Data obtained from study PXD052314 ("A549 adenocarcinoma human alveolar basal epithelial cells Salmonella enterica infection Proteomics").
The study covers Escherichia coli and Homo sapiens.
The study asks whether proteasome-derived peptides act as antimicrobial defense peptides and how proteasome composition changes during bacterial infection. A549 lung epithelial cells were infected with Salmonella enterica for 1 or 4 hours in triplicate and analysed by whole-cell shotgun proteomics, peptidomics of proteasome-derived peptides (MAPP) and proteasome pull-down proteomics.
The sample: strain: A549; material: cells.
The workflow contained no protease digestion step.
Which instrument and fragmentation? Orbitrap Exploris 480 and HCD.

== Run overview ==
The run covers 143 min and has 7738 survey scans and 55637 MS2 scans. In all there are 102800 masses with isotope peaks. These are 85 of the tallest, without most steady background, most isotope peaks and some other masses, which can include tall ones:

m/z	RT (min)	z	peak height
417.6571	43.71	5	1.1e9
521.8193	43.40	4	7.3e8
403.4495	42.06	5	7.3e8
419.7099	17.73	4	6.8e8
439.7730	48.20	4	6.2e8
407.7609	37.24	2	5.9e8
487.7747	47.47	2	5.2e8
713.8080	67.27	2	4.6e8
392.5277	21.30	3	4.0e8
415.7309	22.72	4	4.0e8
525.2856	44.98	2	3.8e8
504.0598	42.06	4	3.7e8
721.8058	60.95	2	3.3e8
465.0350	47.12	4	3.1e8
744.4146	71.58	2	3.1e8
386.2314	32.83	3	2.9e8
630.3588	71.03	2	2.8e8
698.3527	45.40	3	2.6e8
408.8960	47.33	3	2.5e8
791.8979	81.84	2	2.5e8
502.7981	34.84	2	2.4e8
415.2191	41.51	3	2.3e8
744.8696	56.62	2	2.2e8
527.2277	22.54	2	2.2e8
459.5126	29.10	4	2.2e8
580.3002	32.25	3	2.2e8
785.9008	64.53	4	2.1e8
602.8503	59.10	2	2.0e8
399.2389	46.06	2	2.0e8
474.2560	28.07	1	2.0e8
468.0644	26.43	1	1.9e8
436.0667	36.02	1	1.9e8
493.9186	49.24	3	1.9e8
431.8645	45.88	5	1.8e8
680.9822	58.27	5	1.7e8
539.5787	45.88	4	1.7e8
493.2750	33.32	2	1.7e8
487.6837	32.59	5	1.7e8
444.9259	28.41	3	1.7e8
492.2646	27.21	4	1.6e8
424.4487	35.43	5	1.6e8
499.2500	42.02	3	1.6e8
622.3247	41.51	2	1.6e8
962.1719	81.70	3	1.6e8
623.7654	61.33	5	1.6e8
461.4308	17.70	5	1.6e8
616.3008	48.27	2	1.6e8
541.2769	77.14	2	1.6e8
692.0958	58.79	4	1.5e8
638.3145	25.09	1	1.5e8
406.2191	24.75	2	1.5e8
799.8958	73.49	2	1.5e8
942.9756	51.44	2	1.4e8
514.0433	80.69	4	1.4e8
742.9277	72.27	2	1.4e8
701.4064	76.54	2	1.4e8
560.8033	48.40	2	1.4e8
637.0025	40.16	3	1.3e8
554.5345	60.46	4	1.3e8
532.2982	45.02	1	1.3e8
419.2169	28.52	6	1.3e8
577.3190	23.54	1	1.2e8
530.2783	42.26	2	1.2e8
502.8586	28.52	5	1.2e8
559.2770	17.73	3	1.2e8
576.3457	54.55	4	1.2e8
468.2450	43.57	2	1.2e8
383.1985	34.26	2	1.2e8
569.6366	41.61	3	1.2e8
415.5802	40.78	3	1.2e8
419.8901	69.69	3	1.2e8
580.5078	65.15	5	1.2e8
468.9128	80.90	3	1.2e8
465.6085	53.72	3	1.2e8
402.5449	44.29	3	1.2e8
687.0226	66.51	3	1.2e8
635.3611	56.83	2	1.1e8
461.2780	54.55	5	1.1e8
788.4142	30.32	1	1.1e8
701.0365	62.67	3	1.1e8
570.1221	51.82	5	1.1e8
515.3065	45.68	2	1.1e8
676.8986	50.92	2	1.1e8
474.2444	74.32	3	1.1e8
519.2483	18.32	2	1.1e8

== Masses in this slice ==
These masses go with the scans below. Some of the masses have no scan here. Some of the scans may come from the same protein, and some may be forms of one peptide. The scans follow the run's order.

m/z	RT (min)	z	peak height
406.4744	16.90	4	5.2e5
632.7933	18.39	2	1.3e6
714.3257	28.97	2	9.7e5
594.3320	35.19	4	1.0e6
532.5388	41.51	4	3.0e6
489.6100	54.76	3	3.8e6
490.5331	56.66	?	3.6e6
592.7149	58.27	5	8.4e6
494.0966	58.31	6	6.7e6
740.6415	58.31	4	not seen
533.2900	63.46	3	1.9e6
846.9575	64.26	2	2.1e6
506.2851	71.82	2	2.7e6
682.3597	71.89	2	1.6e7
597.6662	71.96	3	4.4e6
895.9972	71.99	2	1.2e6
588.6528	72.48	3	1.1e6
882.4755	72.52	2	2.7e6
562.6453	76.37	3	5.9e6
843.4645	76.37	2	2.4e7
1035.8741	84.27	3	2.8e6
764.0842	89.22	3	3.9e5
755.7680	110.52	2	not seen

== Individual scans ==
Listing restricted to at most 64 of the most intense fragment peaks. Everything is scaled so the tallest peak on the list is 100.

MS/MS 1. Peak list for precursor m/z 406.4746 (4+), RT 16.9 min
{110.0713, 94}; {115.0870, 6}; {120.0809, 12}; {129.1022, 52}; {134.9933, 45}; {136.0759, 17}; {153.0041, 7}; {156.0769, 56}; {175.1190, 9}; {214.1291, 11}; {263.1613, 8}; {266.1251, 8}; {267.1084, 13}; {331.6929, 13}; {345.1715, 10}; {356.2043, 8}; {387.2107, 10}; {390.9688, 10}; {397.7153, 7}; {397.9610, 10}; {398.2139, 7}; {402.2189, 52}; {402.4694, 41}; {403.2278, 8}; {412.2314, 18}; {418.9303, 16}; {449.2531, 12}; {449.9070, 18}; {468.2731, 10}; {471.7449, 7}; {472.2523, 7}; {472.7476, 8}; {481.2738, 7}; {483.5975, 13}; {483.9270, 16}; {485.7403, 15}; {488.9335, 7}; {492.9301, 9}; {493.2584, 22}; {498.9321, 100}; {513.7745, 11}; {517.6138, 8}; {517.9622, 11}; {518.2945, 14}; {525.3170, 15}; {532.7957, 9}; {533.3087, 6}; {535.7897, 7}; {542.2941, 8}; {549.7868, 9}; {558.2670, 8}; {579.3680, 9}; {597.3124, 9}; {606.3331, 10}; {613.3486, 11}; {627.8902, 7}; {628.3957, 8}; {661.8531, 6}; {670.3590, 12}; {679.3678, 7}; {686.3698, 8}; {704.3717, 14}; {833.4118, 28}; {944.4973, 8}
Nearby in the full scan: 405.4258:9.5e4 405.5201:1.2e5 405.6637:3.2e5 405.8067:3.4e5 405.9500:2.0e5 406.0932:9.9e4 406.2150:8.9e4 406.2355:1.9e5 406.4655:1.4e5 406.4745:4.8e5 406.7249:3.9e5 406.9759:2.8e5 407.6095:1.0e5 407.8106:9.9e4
What it could be:
  KFLRASEEHLKQH (99%)
Identified fragments:
156.08: y1 +H
412.23: y3 +KQ
525.32: y4 +L
263.16: y4^2
331.69: y5^2 +H
449.91: y11^3
498.93: y12^3 +F
549.79: b9^2
606.33: b10^2 +L
266.13: y2-H2O
267.11: y2-NH3
387.21: y6-H2O^2
944.50: b8-NH3
472.25: b8-H2O^2
472.75: b8-NH3^2
661.85: b11-NH3^2
402.22: parent-NH3^4
110.07: H immonium
120.08: F immonium
402.47: parent-NH3^4 isotope

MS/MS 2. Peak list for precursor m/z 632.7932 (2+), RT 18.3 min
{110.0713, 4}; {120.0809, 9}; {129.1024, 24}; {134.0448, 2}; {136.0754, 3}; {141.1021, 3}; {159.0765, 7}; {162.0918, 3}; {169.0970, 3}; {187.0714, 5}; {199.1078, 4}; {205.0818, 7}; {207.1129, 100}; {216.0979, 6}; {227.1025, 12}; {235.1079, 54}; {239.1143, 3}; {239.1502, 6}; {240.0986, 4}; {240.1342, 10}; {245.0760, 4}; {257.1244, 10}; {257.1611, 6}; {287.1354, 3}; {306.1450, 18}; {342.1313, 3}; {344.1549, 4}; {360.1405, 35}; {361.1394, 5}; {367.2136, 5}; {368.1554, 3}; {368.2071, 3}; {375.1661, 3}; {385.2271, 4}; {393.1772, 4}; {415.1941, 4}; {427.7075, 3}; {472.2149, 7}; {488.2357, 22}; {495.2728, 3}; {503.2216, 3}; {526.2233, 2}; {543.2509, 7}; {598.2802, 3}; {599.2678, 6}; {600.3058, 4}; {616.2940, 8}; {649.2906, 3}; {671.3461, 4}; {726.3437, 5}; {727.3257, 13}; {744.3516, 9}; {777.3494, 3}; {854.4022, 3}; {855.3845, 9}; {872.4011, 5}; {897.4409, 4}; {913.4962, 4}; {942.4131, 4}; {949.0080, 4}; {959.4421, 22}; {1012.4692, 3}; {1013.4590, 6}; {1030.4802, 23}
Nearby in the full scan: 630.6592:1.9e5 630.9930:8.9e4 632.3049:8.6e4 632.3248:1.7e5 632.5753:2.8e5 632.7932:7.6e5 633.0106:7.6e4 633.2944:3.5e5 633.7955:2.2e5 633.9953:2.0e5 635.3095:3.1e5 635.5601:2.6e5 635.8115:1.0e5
What it could be:
  SFASQQQKPED (99%)
Identified fragments:
134.04: y1 +D
360.14: y3 +PE
488.24: y4 +K
616.29: y5 +Q
744.35: y6 +Q
959.44: y8 +SQ
1030.48: y9 +A
235.11: b2 +SF
306.15: b3 +A
393.18: b4 +S
649.29: b6 +QQ
777.35: b7 +Q
245.08: y2-H2O
342.13: y3-H2O
598.28: y5-H2O
599.27: y5-NH3
726.34: y6-H2O
727.33: y6-NH3
854.40: y7-H2O
855.38: y7-NH3
427.71: y7-H2O^2
942.41: y8-NH3
1012.47: y9-H2O
1013.46: y9-NH3
375.17: b4-H2O
503.22: b5-H2O
207.11: a2
159.08: AS internal
199.11: PE-CO internal
216.10: SQ internal
227.10: PE internal
257.12: QQ internal
257.16: QK internal
287.14: ASQ internal
344.15: SQQ internal
415.19: ASQQ internal
472.21: SQQQ internal
120.08: F immonium

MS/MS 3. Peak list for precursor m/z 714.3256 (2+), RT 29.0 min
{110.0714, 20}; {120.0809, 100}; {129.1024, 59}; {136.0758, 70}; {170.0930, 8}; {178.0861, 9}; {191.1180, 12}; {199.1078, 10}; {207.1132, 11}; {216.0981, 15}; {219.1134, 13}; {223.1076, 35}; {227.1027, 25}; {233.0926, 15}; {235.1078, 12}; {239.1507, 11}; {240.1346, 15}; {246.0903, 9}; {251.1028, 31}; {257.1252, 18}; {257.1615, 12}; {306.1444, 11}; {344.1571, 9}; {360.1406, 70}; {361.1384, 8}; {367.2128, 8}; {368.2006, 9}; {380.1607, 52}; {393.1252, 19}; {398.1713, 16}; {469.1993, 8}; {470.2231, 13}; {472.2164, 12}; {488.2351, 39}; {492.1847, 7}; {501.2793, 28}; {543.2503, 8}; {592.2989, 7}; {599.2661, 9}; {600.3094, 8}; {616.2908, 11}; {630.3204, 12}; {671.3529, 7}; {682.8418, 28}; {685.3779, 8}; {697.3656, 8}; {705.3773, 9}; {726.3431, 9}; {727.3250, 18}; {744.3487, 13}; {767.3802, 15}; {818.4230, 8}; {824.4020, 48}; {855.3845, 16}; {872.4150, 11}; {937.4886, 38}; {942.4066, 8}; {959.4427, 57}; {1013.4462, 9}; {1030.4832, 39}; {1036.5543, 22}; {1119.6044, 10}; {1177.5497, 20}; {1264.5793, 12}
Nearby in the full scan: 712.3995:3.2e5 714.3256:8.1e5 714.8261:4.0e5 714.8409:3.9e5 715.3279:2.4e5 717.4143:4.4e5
Relative to scan 2, this peptide measures about 163.06 Da heavier. Shared peaks include scan 2's y3, y4, y5, y6, y8 and y9. Moved by the same mass: that scan's b2 to 398.17 (b3 here).
What it could be:
  YSFASQQQKPED (99%)
Identified fragments:
360.14: y3 +PED
488.24: y4 +K
616.29: y5 +Q
744.35: y6 +Q
872.42: y7 +Q
959.44: y8 +S
1030.48: y9 +A
1177.55: y10 +F
1264.58: y11 +S
251.10: b2 +YS
398.17: b3 +F
470.22: y4-H2O
599.27: y5-NH3
726.34: y6-H2O
727.33: y6-NH3
855.38: y7-NH3
1013.45: y9-NH3
233.09: b2-H2O
380.16: b3-H2O
223.11: a2
191.12: FA-CO internal
199.11: PE-CO internal
207.11: SF-CO internal
216.10: SQ internal
219.11: FA internal
227.10: PE internal
235.11: SF internal
257.13: QQ internal
257.16: QK internal
306.14: SFA internal
344.16: SQQ internal
472.22: SQQQ internal
120.08: F immonium
136.08: Y immonium

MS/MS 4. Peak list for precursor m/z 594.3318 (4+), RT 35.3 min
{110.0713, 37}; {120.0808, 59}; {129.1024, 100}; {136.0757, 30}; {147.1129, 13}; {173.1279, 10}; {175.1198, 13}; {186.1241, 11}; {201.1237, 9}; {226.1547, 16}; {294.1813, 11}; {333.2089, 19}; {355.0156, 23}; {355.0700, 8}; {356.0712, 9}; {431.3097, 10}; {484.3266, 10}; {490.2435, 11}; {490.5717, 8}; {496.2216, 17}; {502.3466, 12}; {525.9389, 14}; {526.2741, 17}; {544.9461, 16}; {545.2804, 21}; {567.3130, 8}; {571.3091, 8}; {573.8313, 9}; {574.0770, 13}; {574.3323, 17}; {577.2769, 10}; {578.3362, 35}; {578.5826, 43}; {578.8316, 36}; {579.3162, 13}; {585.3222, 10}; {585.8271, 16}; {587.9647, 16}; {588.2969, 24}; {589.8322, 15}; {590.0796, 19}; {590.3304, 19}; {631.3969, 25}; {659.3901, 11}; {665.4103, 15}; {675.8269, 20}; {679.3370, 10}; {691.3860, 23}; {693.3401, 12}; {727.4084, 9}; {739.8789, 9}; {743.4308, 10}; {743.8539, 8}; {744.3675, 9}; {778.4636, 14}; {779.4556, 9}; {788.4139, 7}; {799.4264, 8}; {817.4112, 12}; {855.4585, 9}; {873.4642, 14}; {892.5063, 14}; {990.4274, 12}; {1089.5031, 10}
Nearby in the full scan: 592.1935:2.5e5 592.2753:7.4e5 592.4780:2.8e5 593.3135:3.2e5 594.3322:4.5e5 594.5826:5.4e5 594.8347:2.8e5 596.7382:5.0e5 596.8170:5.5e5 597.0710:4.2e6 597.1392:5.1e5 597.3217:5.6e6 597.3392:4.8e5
What it could be:
  TRILFFNTPKKM(+15.99)TDYAKKR (99%)
Identified fragments:
175.12: y1 +R
431.31: y3 +KK
502.35: y4 +A
665.41: y5 +Y
333.21: y5^2
691.39: y11^2
186.12: b3^2 +TRI
484.33: b4 +L
631.40: b5 +F
778.46: b6 +F
892.51: b7 +N
855.46: b14^2
659.39: y11-CH4SO^2
578.34: parent-CH4SO^4
589.83: parent-H2O^4
590.08: parent-NH3^4
120.08: F immonium
136.08: Y immonium
578.58: parent-CH4SO^4 isotope
578.83: parent-CH4SO^4 2nd isotope
590.33: parent-NH3^4 isotope

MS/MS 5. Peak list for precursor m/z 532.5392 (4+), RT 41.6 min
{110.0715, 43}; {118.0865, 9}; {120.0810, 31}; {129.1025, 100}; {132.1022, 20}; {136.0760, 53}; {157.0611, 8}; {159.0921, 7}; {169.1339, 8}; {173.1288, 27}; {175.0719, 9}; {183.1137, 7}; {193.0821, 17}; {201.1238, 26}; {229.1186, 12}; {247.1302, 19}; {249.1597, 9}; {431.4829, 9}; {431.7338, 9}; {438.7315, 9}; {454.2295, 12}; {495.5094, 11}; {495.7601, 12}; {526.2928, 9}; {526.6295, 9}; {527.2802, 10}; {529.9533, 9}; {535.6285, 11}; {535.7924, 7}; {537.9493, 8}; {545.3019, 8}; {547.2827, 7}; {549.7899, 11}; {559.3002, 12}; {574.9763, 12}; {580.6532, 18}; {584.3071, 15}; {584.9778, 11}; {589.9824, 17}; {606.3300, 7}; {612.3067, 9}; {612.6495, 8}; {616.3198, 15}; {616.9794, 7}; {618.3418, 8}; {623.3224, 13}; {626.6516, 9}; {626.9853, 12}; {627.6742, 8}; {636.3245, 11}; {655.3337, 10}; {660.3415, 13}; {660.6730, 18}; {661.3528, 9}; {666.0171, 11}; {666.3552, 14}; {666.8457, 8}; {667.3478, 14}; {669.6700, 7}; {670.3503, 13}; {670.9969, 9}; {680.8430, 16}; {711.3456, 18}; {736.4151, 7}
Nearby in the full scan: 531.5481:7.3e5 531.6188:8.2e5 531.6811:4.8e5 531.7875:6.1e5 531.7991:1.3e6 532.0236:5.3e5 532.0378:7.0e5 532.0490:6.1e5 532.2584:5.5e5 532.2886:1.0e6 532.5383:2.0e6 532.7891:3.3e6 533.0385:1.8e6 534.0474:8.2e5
Compared with scan 1, this peptide measures about 504.26 Da heavier. Shared peaks include that scan's b9^2 and b10^2. Shifted by that mass: scan 1's y1 to 660.34 (y5 here).
What it could be:
  KFLRASEEHLKQHYIDL (90%)
Identified fragments:
132.10: y1 +L
247.13: y2 +D
660.34: y5 +HYI
549.79: b9^2
606.33: b10^2 +L
535.63: b13^3 +KQH
589.98: b14^3 +Y
627.67: b15^3 +I
666.02: b16^3 +D
229.12: y2-H2O
110.07: H immonium
120.08: F immonium
136.08: Y immonium
666.36: b16^3 isotope

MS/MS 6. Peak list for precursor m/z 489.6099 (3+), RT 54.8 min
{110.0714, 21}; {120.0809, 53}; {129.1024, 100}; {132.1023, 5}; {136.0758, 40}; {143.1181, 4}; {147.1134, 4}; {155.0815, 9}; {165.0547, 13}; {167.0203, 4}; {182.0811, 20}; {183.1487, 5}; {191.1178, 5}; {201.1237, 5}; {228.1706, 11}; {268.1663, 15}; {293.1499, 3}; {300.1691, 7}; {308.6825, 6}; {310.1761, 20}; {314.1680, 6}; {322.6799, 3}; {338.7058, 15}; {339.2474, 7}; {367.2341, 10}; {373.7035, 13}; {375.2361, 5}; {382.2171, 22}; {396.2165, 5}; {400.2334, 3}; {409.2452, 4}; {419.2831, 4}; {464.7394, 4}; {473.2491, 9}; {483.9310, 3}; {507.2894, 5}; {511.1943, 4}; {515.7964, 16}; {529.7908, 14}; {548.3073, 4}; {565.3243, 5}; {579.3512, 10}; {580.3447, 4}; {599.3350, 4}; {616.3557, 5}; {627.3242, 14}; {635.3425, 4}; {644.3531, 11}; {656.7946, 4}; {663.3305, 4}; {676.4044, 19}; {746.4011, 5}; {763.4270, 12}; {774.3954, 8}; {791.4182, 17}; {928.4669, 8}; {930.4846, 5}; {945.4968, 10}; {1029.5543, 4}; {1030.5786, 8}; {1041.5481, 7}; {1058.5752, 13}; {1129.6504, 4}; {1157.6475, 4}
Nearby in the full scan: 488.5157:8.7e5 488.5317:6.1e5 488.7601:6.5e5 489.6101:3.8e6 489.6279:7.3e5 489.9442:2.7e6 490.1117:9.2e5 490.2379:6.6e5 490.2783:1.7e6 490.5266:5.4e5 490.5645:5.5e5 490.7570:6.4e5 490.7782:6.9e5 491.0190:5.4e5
What it could be:
  KDRPFFPGLVKY (99%)
Identified fragments:
182.08: y1 +Y
310.18: y2 +K
409.25: y3 +V
579.35: y5 +GL
676.40: y6 +P
338.71: y6^2
400.23: b3 +KDR
644.35: b5 +PF
322.68: b5^2
791.42: b6 +F
396.22: b6^2
945.50: b8 +PG
473.25: b8^2
1058.58: b9 +L
529.79: b9^2
1157.65: b10 +V
293.15: y2-NH3
382.22: b3-H2O
627.32: b5-NH3
314.17: b5-NH3^2
774.40: b6-NH3
928.47: b8-NH3
464.74: b8-NH3^2
1041.55: b9-NH3
616.36: a5
763.43: a6
1030.58: a9
1129.65: a10
483.93: parent-NH3^3
155.08: PG internal
228.17: VK internal
268.17: PGL internal
367.23: PGLV internal
120.08: F immonium
136.08: Y immonium

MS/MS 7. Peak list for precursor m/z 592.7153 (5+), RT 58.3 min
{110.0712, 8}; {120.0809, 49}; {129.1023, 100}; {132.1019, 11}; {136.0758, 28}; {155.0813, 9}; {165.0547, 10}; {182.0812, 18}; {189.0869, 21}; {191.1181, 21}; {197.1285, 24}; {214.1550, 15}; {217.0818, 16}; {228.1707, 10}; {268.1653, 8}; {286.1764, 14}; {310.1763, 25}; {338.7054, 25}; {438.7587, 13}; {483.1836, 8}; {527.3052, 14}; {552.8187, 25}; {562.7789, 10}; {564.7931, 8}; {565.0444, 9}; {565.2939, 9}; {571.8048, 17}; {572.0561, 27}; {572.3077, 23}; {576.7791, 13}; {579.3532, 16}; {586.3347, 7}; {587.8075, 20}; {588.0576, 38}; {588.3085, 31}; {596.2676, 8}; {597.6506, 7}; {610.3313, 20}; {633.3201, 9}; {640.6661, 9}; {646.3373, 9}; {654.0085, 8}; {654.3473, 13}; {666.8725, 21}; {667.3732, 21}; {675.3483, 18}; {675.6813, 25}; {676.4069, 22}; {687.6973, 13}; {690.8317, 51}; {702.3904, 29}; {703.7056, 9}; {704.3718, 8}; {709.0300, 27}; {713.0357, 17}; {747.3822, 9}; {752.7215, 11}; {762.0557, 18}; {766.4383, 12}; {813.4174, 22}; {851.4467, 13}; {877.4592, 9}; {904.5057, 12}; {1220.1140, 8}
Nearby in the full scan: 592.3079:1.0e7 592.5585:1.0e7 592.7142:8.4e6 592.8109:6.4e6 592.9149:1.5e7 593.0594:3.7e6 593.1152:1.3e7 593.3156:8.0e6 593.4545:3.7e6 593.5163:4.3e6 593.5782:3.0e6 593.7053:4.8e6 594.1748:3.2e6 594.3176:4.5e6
Against scan 6, the neutral mass is about 1492.73 Da heavier. Shared peaks include that scan's y1, y2, y5, y6 and y6^2.
What it could be:
  SEEHLKQHYIDLKDRPFFPGLVKY (99%)
Identified fragments:
182.08: y1 +Y
310.18: y2 +K
579.35: y5 +GLV
676.41: y6 +P
338.71: y6^2
527.31: y13^3
904.51: y15^2 +ID
217.08: b2 +SE
483.18: b4 +EH
596.27: b5 +L
576.78: b9^2
633.32: b10^2 +I
690.83: b11^2 +D
713.04: b17^3
762.06: b18^3 +F
813.42: b20^3 +PG
189.09: a2
268.17: PGL internal
110.07: H immonium
120.08: F immonium
136.08: Y immonium

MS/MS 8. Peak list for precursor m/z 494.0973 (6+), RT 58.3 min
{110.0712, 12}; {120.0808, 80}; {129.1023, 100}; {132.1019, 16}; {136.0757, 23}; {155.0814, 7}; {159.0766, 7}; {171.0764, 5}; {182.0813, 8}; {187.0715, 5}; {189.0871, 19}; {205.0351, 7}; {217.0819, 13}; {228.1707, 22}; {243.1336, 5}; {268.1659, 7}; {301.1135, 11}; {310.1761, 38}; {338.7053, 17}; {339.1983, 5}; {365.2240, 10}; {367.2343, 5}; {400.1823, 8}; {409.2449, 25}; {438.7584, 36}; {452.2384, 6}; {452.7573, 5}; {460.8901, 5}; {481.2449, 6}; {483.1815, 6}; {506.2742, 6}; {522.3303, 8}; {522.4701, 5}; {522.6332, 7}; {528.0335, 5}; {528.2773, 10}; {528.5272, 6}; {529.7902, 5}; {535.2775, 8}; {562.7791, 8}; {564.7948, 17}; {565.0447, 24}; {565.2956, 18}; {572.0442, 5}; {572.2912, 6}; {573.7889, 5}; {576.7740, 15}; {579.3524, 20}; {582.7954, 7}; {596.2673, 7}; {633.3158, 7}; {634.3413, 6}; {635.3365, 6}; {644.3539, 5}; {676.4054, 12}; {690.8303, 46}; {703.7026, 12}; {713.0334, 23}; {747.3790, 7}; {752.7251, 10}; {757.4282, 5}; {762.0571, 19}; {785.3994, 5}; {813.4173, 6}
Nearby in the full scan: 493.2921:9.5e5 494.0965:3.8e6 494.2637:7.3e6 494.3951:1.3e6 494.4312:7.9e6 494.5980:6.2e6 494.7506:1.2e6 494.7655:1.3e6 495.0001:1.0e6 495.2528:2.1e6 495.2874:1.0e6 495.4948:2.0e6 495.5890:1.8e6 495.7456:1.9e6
The same neutral mass as scan 7, in a different charge state and at about the same time. The peaks in common include that scan's b17^3, b18^3, b20^3, y1, y2, y5, y6 and y6^2.
What it could be:
  SEEHLKQHYIDLKDRPFFPGLVKY (99%)
Identified fragments:
182.08: y1 +Y
310.18: y2 +K
409.24: y3 +V
522.33: y4 +L
579.35: y5 +G
676.41: y6 +P
338.71: y6^2
217.08: b2 +SE
483.18: b4 +EH
596.27: b5 +L
576.77: b9^2
633.32: b10^2 +I
690.83: b11^2 +D
460.89: b11^3
747.38: b12^2 +L
713.03: b17^3
762.06: b18^3 +F
813.42: b20^3 +PG
189.09: a2
155.08: PG internal
228.17: VK internal
268.17: PGL internal
367.23: PGLV internal
110.07: H immonium
120.08: F immonium
136.08: Y immonium

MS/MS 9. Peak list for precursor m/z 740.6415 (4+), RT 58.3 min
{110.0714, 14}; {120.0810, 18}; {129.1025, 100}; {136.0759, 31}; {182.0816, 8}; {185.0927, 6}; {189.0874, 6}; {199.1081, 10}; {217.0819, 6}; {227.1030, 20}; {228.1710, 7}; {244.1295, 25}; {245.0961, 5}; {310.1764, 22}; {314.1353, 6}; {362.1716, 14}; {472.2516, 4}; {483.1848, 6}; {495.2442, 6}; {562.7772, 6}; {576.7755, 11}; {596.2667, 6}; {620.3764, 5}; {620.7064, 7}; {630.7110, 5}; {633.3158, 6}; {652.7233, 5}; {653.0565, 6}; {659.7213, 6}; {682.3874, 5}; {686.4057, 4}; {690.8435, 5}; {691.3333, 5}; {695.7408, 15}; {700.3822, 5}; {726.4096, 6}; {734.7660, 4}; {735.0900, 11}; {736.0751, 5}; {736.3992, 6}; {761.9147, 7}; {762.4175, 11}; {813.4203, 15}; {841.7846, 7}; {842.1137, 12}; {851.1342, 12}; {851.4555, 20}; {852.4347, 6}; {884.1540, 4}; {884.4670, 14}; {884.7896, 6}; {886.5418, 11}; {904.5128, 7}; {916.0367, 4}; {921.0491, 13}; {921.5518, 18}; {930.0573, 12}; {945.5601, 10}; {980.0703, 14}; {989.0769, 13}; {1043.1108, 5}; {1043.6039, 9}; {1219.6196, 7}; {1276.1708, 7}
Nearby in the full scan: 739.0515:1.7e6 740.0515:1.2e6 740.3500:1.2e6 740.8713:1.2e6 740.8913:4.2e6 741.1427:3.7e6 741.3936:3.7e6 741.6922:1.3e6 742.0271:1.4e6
The same neutral mass as scan 7, at another charge and at about the same time. Shared peaks include that scan's b5, b9^2, b10^2, b11^2, b20^3, y1, y2 and y15^2.
What it could be:
  SEEHLKQHYIDLKDRPFFPGLVKY (99%)
Identified fragments:
182.08: y1 +Y
310.18: y2 +K
904.51: y15^2
217.08: b2 +SE
483.18: b4 +EH
596.27: b5 +L
852.43: b7 +KQ
495.24: b8^2 +H
576.78: b9^2 +Y
633.32: b10^2 +I
690.84: b11^2 +D
1219.62: b20^2
813.42: b20^3
1276.17: b21^2 +L
189.09: a2
110.07: H immonium
120.08: F immonium
136.08: Y immonium

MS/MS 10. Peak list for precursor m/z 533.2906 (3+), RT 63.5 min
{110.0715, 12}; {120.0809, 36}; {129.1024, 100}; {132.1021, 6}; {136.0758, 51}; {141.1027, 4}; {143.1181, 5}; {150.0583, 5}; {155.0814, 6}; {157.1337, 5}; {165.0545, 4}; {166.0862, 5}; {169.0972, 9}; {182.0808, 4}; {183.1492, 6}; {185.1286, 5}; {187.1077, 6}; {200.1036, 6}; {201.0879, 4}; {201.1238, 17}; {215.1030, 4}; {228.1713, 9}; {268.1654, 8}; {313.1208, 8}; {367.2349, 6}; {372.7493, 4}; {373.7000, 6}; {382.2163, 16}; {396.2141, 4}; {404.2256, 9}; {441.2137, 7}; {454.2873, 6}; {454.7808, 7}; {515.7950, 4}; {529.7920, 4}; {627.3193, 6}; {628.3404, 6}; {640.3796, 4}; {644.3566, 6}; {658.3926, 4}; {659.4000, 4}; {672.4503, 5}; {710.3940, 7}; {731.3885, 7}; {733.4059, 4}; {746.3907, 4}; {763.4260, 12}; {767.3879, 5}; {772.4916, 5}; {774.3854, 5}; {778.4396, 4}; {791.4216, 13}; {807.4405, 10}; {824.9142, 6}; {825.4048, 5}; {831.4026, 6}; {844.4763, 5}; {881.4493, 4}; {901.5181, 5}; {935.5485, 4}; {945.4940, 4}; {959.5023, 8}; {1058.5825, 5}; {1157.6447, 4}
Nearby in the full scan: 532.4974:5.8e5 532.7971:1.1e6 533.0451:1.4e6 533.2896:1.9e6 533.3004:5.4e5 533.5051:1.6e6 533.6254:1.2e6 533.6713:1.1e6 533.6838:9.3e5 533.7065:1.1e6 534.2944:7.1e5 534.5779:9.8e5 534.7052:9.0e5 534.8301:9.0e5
Relative to scan 6, this peptide measures about 131.04 Da heavier. Recurring here: scan 6's b5, b6, b6^2, b8, b9, b9^2 and b10. Shifted by that mass, divided by the ion's charge: that scan's y1 to 313.12 (y2 here), y2 to 441.21 (y3 here), y5 to 710.39 (y6 here), y6 to 807.44 (y7 here), y6^2 to 404.23 (y7^2 here).
What it could be:
  KDRPFFPGLVKYM (99%)
Identified fragments:
150.06: y1 +M
313.12: y2 +Y
441.21: y3 +K
710.39: y6 +GLV
807.44: y7 +P
404.23: y7^2
644.36: b5
791.42: b6 +F
396.21: b6^2
945.49: b8 +PG
1058.58: b9 +L
529.79: b9^2
1157.64: b10 +V
382.22: b3-H2O
627.32: b5-NH3
774.39: b6-NH3
763.43: a6
268.17: PGL internal
367.23: PGLV internal
658.39: PGLVKY internal
120.08: F immonium
136.08: Y immonium

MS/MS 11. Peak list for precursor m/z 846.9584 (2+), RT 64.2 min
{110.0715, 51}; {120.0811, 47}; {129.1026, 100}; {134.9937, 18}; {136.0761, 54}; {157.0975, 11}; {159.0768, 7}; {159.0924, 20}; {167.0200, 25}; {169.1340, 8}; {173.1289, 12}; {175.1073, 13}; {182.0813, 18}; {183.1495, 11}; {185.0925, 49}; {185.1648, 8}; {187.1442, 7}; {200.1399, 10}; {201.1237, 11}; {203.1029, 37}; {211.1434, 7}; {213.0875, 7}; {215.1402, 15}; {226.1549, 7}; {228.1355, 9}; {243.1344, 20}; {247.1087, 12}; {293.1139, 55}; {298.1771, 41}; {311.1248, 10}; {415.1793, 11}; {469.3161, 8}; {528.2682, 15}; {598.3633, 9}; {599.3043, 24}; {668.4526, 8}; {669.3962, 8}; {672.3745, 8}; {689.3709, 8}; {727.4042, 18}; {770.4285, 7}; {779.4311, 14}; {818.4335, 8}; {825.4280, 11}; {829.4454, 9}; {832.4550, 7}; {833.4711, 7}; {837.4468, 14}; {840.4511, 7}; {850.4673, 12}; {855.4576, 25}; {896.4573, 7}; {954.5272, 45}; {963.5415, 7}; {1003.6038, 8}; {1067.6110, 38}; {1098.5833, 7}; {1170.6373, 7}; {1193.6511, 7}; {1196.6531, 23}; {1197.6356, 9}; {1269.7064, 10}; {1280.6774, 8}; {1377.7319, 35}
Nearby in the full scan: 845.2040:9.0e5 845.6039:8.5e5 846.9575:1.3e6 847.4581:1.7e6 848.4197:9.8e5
What it could be:
  TTIPSTELAKQVIEY (99%)
Identified fragments:
182.08: y1 +Y
311.12: y2 +E
779.43: y6
850.47: y7 +A
1193.65: y10 +TEL
1280.68: y11 +S
1377.73: y12 +P
689.37: y12^2
203.10: b2 +TT
1170.64: b11
1269.71: b12 +V
293.11: y2-H2O
832.46: y7-H2O
185.09: b2-H2O
298.18: b3-H2O
175.11: a2
469.32: KQVI internal
528.27: PSTEL internal
599.30: PSTELA internal
136.08: Y immonium

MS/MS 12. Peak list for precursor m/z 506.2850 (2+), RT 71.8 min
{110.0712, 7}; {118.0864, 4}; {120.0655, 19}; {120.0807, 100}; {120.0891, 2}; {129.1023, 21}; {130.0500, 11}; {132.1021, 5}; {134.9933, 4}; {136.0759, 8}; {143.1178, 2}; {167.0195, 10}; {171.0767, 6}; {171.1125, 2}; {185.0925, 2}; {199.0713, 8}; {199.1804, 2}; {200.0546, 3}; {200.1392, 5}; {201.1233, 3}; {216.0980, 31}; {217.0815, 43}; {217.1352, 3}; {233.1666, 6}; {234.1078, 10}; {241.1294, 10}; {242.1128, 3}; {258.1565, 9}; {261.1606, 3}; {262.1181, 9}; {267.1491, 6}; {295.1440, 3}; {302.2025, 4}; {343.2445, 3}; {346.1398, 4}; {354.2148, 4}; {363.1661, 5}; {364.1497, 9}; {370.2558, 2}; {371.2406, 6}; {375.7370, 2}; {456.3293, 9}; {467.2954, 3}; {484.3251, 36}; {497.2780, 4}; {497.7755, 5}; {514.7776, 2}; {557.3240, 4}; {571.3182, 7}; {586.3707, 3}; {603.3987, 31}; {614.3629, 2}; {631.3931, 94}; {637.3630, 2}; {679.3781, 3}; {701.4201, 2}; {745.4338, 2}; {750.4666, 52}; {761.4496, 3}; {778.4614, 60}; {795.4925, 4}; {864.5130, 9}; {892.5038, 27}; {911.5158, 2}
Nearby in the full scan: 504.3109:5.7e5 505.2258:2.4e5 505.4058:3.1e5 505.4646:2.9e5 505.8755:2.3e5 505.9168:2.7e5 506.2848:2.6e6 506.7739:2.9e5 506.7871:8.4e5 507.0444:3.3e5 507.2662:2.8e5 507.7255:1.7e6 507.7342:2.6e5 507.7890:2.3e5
Compared with scan 4, this peptide measures about 1362.74 Da lighter. Shared peaks include scan 4's b4, b5, b6 and b7.
What it could be:
  TRILFFNT (99%)
Identified fragments:
120.07: y1 +T
234.11: y2 +N
258.16: b2 +TR
371.24: b3 +I
484.33: b4 +L
631.39: b5 +F
778.46: b6 +F
892.50: b7 +N
216.10: y2-H2O
217.08: y2-NH3
363.17: y3-H2O
364.15: y3-NH3
241.13: b2-NH3
354.21: b3-NH3
467.30: b4-NH3
614.36: b5-NH3
343.24: a3
456.33: a4
603.40: a5
750.47: a6
864.51: a7
497.28: parent-H2O^2
497.78: parent-NH3^2
233.17: LF-CO internal
261.16: LF internal
262.12: FN internal
267.15: FF-CO internal
295.14: FF internal
120.08: F immonium

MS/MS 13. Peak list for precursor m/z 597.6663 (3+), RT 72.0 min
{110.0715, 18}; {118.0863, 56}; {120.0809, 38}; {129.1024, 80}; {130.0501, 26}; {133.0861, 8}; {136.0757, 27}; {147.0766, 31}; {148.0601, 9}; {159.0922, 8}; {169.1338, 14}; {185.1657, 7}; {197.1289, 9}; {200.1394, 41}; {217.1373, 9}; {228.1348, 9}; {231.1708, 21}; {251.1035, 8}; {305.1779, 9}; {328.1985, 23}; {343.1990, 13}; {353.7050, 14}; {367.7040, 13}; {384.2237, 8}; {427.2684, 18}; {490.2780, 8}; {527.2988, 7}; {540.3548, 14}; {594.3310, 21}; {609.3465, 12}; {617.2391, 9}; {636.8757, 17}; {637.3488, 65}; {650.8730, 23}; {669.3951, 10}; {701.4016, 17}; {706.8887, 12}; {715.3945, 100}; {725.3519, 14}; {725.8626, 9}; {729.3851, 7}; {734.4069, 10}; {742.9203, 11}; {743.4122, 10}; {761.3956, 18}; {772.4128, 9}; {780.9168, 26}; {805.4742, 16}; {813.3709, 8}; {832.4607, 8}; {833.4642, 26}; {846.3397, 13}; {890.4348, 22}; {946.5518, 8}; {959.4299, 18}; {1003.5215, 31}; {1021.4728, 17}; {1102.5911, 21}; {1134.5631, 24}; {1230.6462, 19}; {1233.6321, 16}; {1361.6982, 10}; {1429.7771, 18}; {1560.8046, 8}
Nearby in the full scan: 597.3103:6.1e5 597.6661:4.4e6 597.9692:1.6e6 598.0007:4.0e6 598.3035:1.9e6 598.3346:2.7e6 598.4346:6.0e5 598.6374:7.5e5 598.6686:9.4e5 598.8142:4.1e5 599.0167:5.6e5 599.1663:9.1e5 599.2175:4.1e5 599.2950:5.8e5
What it could be:
  AKQVIEYARQLEMIV (99%)
Identified fragments:
118.09: y1 +V
231.17: y2 +I
200.14: b2 +AK
328.20: b3 +Q
427.27: b4 +V
540.35: b5 +I
669.40: b6 +E
832.46: b7 +Y
594.33: b10^2 +ARQ
650.87: b11^2 +L
1429.78: b12 +E
715.39: b12^2
780.92: b13^2 +M
1233.63: y10-H2O
706.89: b12-NH3^2
136.08: Y immonium

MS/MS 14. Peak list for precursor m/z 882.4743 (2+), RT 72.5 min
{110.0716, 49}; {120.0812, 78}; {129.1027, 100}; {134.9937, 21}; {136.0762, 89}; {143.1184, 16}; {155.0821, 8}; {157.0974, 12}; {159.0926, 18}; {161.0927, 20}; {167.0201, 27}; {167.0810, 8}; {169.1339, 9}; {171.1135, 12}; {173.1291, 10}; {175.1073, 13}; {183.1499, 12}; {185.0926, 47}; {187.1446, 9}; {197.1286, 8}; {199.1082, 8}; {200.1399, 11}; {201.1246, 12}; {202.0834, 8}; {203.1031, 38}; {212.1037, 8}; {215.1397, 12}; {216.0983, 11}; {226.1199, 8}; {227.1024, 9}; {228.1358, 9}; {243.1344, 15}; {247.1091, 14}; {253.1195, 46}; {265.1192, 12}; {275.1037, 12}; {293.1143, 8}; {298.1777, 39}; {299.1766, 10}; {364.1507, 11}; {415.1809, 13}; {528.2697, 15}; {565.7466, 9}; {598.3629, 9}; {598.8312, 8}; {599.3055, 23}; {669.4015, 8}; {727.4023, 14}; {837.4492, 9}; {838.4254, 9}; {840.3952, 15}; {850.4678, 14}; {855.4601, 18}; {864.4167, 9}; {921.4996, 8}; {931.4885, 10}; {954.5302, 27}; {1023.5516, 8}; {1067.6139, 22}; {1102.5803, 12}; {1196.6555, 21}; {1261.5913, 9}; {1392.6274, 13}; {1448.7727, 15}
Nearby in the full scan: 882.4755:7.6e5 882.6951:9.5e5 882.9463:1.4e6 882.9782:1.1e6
Relative to scan 11, the neutral mass is about 71.03 Da heavier. Shared peaks include scan 11's b2. Moved by the same mass: that scan's y1 to 253.12 (y2 here), y6 to 850.47 (y7 here), y7 to 921.50 (y8 here), y12 to 1448.77 (y13 here).
What it could be:
  TTIPSTELAKQVIEYA (90%)
Identified fragments:
253.12: y2 +YA
850.47: y7
921.50: y8 +A
1448.77: y13
203.10: b2 +TT
364.15: y3-H2O
185.09: b2-H2O
298.18: b3-H2O
175.11: a2
415.18: PSTE internal
528.27: PSTEL internal
599.31: PSTELA internal
136.08: Y immonium

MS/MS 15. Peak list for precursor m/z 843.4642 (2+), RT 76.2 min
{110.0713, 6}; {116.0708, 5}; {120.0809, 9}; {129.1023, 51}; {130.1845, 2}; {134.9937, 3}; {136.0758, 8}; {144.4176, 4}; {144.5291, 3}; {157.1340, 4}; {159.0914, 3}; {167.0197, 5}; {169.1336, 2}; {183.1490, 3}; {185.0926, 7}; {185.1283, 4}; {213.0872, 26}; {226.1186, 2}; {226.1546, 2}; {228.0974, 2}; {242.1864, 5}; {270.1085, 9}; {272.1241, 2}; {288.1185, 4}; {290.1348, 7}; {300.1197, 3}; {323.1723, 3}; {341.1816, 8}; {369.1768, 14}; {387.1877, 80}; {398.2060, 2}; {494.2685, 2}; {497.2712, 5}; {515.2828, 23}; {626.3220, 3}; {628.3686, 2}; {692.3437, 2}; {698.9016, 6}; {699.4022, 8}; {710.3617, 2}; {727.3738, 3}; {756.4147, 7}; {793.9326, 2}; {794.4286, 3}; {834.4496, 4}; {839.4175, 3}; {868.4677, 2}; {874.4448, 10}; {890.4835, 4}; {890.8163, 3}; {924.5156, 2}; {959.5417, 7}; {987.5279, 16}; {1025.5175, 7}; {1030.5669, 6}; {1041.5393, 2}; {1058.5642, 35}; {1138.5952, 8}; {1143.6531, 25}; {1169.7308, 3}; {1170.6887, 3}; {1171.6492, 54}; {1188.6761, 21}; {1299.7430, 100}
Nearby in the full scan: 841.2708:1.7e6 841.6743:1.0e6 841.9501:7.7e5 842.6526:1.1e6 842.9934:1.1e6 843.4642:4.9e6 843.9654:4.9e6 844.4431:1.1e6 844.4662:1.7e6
What it could be:
  (+42.01)-ANLERTFIAIKPDGV (99%)
Identified fragments:
290.13: y3 +DGV
387.19: y4 +P
515.28: y5 +K
628.37: y6 +I
699.40: y7 +A
228.10: b2 +(+42.01)-AN
341.18: b3 +L
626.32: b5 +ER
727.37: b6 +T
874.44: b7 +F
987.53: b8 +I
494.27: b8^2
1058.56: b9 +A
1171.65: b10 +I
1299.74: b11 +K
698.90: b12^2 +P
756.41: b13^2 +D
272.12: y3-H2O
369.18: y4-H2O
497.27: y5-H2O
323.17: b3-H2O
1041.54: b9-NH3
1030.57: a9
1143.65: a10
157.13: IA-CO internal
185.09: PD-CO internal
185.13: IA internal
213.09: PD internal
226.15: KP internal
242.19: IK internal
270.11: PDG internal
398.21: KPDG internal
120.08: F immonium

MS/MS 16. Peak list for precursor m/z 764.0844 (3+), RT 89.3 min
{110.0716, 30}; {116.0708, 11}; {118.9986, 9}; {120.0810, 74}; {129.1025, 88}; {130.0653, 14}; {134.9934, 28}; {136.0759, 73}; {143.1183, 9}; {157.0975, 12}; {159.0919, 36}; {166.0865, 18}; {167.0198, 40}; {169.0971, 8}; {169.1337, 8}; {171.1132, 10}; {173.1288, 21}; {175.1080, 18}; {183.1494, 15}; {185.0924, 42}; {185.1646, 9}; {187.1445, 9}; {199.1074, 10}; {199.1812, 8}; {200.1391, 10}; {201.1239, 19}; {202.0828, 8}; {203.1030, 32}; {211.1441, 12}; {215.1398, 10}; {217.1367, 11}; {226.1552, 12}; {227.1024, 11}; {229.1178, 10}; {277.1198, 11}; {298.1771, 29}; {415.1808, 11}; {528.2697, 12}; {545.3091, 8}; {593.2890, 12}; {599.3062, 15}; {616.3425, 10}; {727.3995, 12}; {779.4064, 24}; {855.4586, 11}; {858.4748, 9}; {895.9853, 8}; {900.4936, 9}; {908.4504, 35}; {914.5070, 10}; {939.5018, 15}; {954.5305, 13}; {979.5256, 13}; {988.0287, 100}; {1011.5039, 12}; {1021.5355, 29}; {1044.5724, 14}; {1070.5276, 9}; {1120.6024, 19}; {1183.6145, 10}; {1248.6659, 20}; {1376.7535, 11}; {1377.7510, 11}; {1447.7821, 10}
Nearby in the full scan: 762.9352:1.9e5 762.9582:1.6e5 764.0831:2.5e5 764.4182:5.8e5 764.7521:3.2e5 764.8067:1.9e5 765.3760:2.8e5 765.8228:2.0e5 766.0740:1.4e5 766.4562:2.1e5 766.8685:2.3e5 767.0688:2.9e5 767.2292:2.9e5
Compared with scan 14, the neutral mass is about 526.30 Da heavier. Shared peaks include scan 14's b2. Moved by the same mass: that scan's y2 to 779.41 (y6 here), y7 to 1376.75 (y11 here), y8 to 1447.78 (y12 here).
What it could be:
  TTIPSTELAKQVIEYARQLE (99%)
Identified fragments:
545.31: y4
616.34: y5 +A
779.41: y6 +Y
908.45: y7 +E
1021.54: y8 +I
1120.60: y9 +V
1248.67: y10 +Q
1376.75: y11 +K
1447.78: y12 +A
895.99: y15^2 +TEL
939.50: y16^2 +S
988.03: y17^2 +P
1044.57: y18^2 +I
203.10: b2 +TT
979.53: y17-NH3^2
185.09: b2-H2O
298.18: b3-H2O
175.11: a2
183.15: IP-CO internal
187.14: TI-CO internal
200.14: AK internal
211.14: IP internal
215.14: TI internal
415.18: PSTE internal
528.27: PSTEL internal
599.31: PSTELA internal
136.08: Y immonium
1377.75: y11 isotope

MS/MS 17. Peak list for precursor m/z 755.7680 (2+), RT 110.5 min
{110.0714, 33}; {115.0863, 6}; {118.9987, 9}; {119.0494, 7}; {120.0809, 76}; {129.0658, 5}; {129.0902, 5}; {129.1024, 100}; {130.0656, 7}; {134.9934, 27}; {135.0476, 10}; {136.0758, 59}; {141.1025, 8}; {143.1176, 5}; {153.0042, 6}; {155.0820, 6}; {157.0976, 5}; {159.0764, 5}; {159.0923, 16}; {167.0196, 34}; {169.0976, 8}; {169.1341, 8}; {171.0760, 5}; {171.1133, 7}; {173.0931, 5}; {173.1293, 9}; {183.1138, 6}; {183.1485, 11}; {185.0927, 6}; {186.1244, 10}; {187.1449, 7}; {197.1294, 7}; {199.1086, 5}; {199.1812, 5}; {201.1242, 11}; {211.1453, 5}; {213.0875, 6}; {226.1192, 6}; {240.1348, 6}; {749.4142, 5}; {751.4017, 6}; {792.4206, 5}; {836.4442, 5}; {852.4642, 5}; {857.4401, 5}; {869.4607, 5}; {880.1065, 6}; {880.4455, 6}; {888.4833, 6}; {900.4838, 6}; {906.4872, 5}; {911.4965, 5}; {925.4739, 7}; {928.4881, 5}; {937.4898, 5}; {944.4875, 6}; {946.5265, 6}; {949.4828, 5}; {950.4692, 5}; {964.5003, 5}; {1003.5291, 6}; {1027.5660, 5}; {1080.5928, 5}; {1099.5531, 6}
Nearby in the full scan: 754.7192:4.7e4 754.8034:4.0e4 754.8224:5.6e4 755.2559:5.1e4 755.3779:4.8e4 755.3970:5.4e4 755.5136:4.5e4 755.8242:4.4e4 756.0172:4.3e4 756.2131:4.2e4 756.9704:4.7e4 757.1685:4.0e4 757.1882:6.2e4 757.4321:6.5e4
What it could be: not identified

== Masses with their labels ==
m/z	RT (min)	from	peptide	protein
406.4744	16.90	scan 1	KFLRASEEHLKQH	NME2
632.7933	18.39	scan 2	SFASQQQKPED	PSMD8
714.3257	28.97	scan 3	YSFASQQQKPED	PSMD8
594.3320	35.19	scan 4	TRILFFNTPKKM(+15.99)TDYAKKR	PSMD8
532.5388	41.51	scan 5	KFLRASEEHLKQHYIDL	NME2
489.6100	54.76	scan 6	KDRPFFPGLVKY	NME2 (or a close relative)
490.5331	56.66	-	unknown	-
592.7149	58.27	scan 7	SEEHLKQHYIDLKDRPFFPGLVKY	NME2 (or a close relative)
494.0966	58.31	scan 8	SEEHLKQHYIDLKDRPFFPGLVKY	NME2 (or a close relative)
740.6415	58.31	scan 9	SEEHLKQHYIDLKDRPFFPGLVKY	NME2 (or a close relative)
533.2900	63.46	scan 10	KDRPFFPGLVKYM	NME2 (or a close relative)
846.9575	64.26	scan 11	TTIPSTELAKQVIEY	PSMD8
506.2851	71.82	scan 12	TRILFFNT	PSMD8
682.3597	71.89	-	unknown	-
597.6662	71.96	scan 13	AKQVIEYARQLEMIV	PSMD8
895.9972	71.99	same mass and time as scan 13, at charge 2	AKQVIEYARQLEMIV	PSMD8
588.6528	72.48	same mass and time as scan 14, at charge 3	TTIPSTELAKQVIEYA	PSMD8
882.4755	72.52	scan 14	TTIPSTELAKQVIEYA	PSMD8
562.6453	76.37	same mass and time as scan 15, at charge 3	(+42.01)-ANLERTFIAIKPDGV	NME2
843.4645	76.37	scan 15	(+42.01)-ANLERTFIAIKPDGV	NME2
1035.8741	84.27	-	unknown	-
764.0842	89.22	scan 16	TTIPSTELAKQVIEYARQLE	PSMD8
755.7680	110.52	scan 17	unknown	-

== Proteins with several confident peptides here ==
- Scans 1, 5, 6, 7, 8, 9, 10 and 15: 6 peptides of Nucleoside diphosphate kinase B (NME2, P22392). These scans cover residues 2-16 and 39-68 of its 152 residues. 3 of the peptides could also come from a close relative.
- Scans 2, 3, 4, 11, 12, 13, 14 and 16: 8 peptides of 26S proteasome non-ATPase regulatory subunit 8 (PSMD8, P48556). These scans cover residues 288-306 and 316-350 of its 350 residues.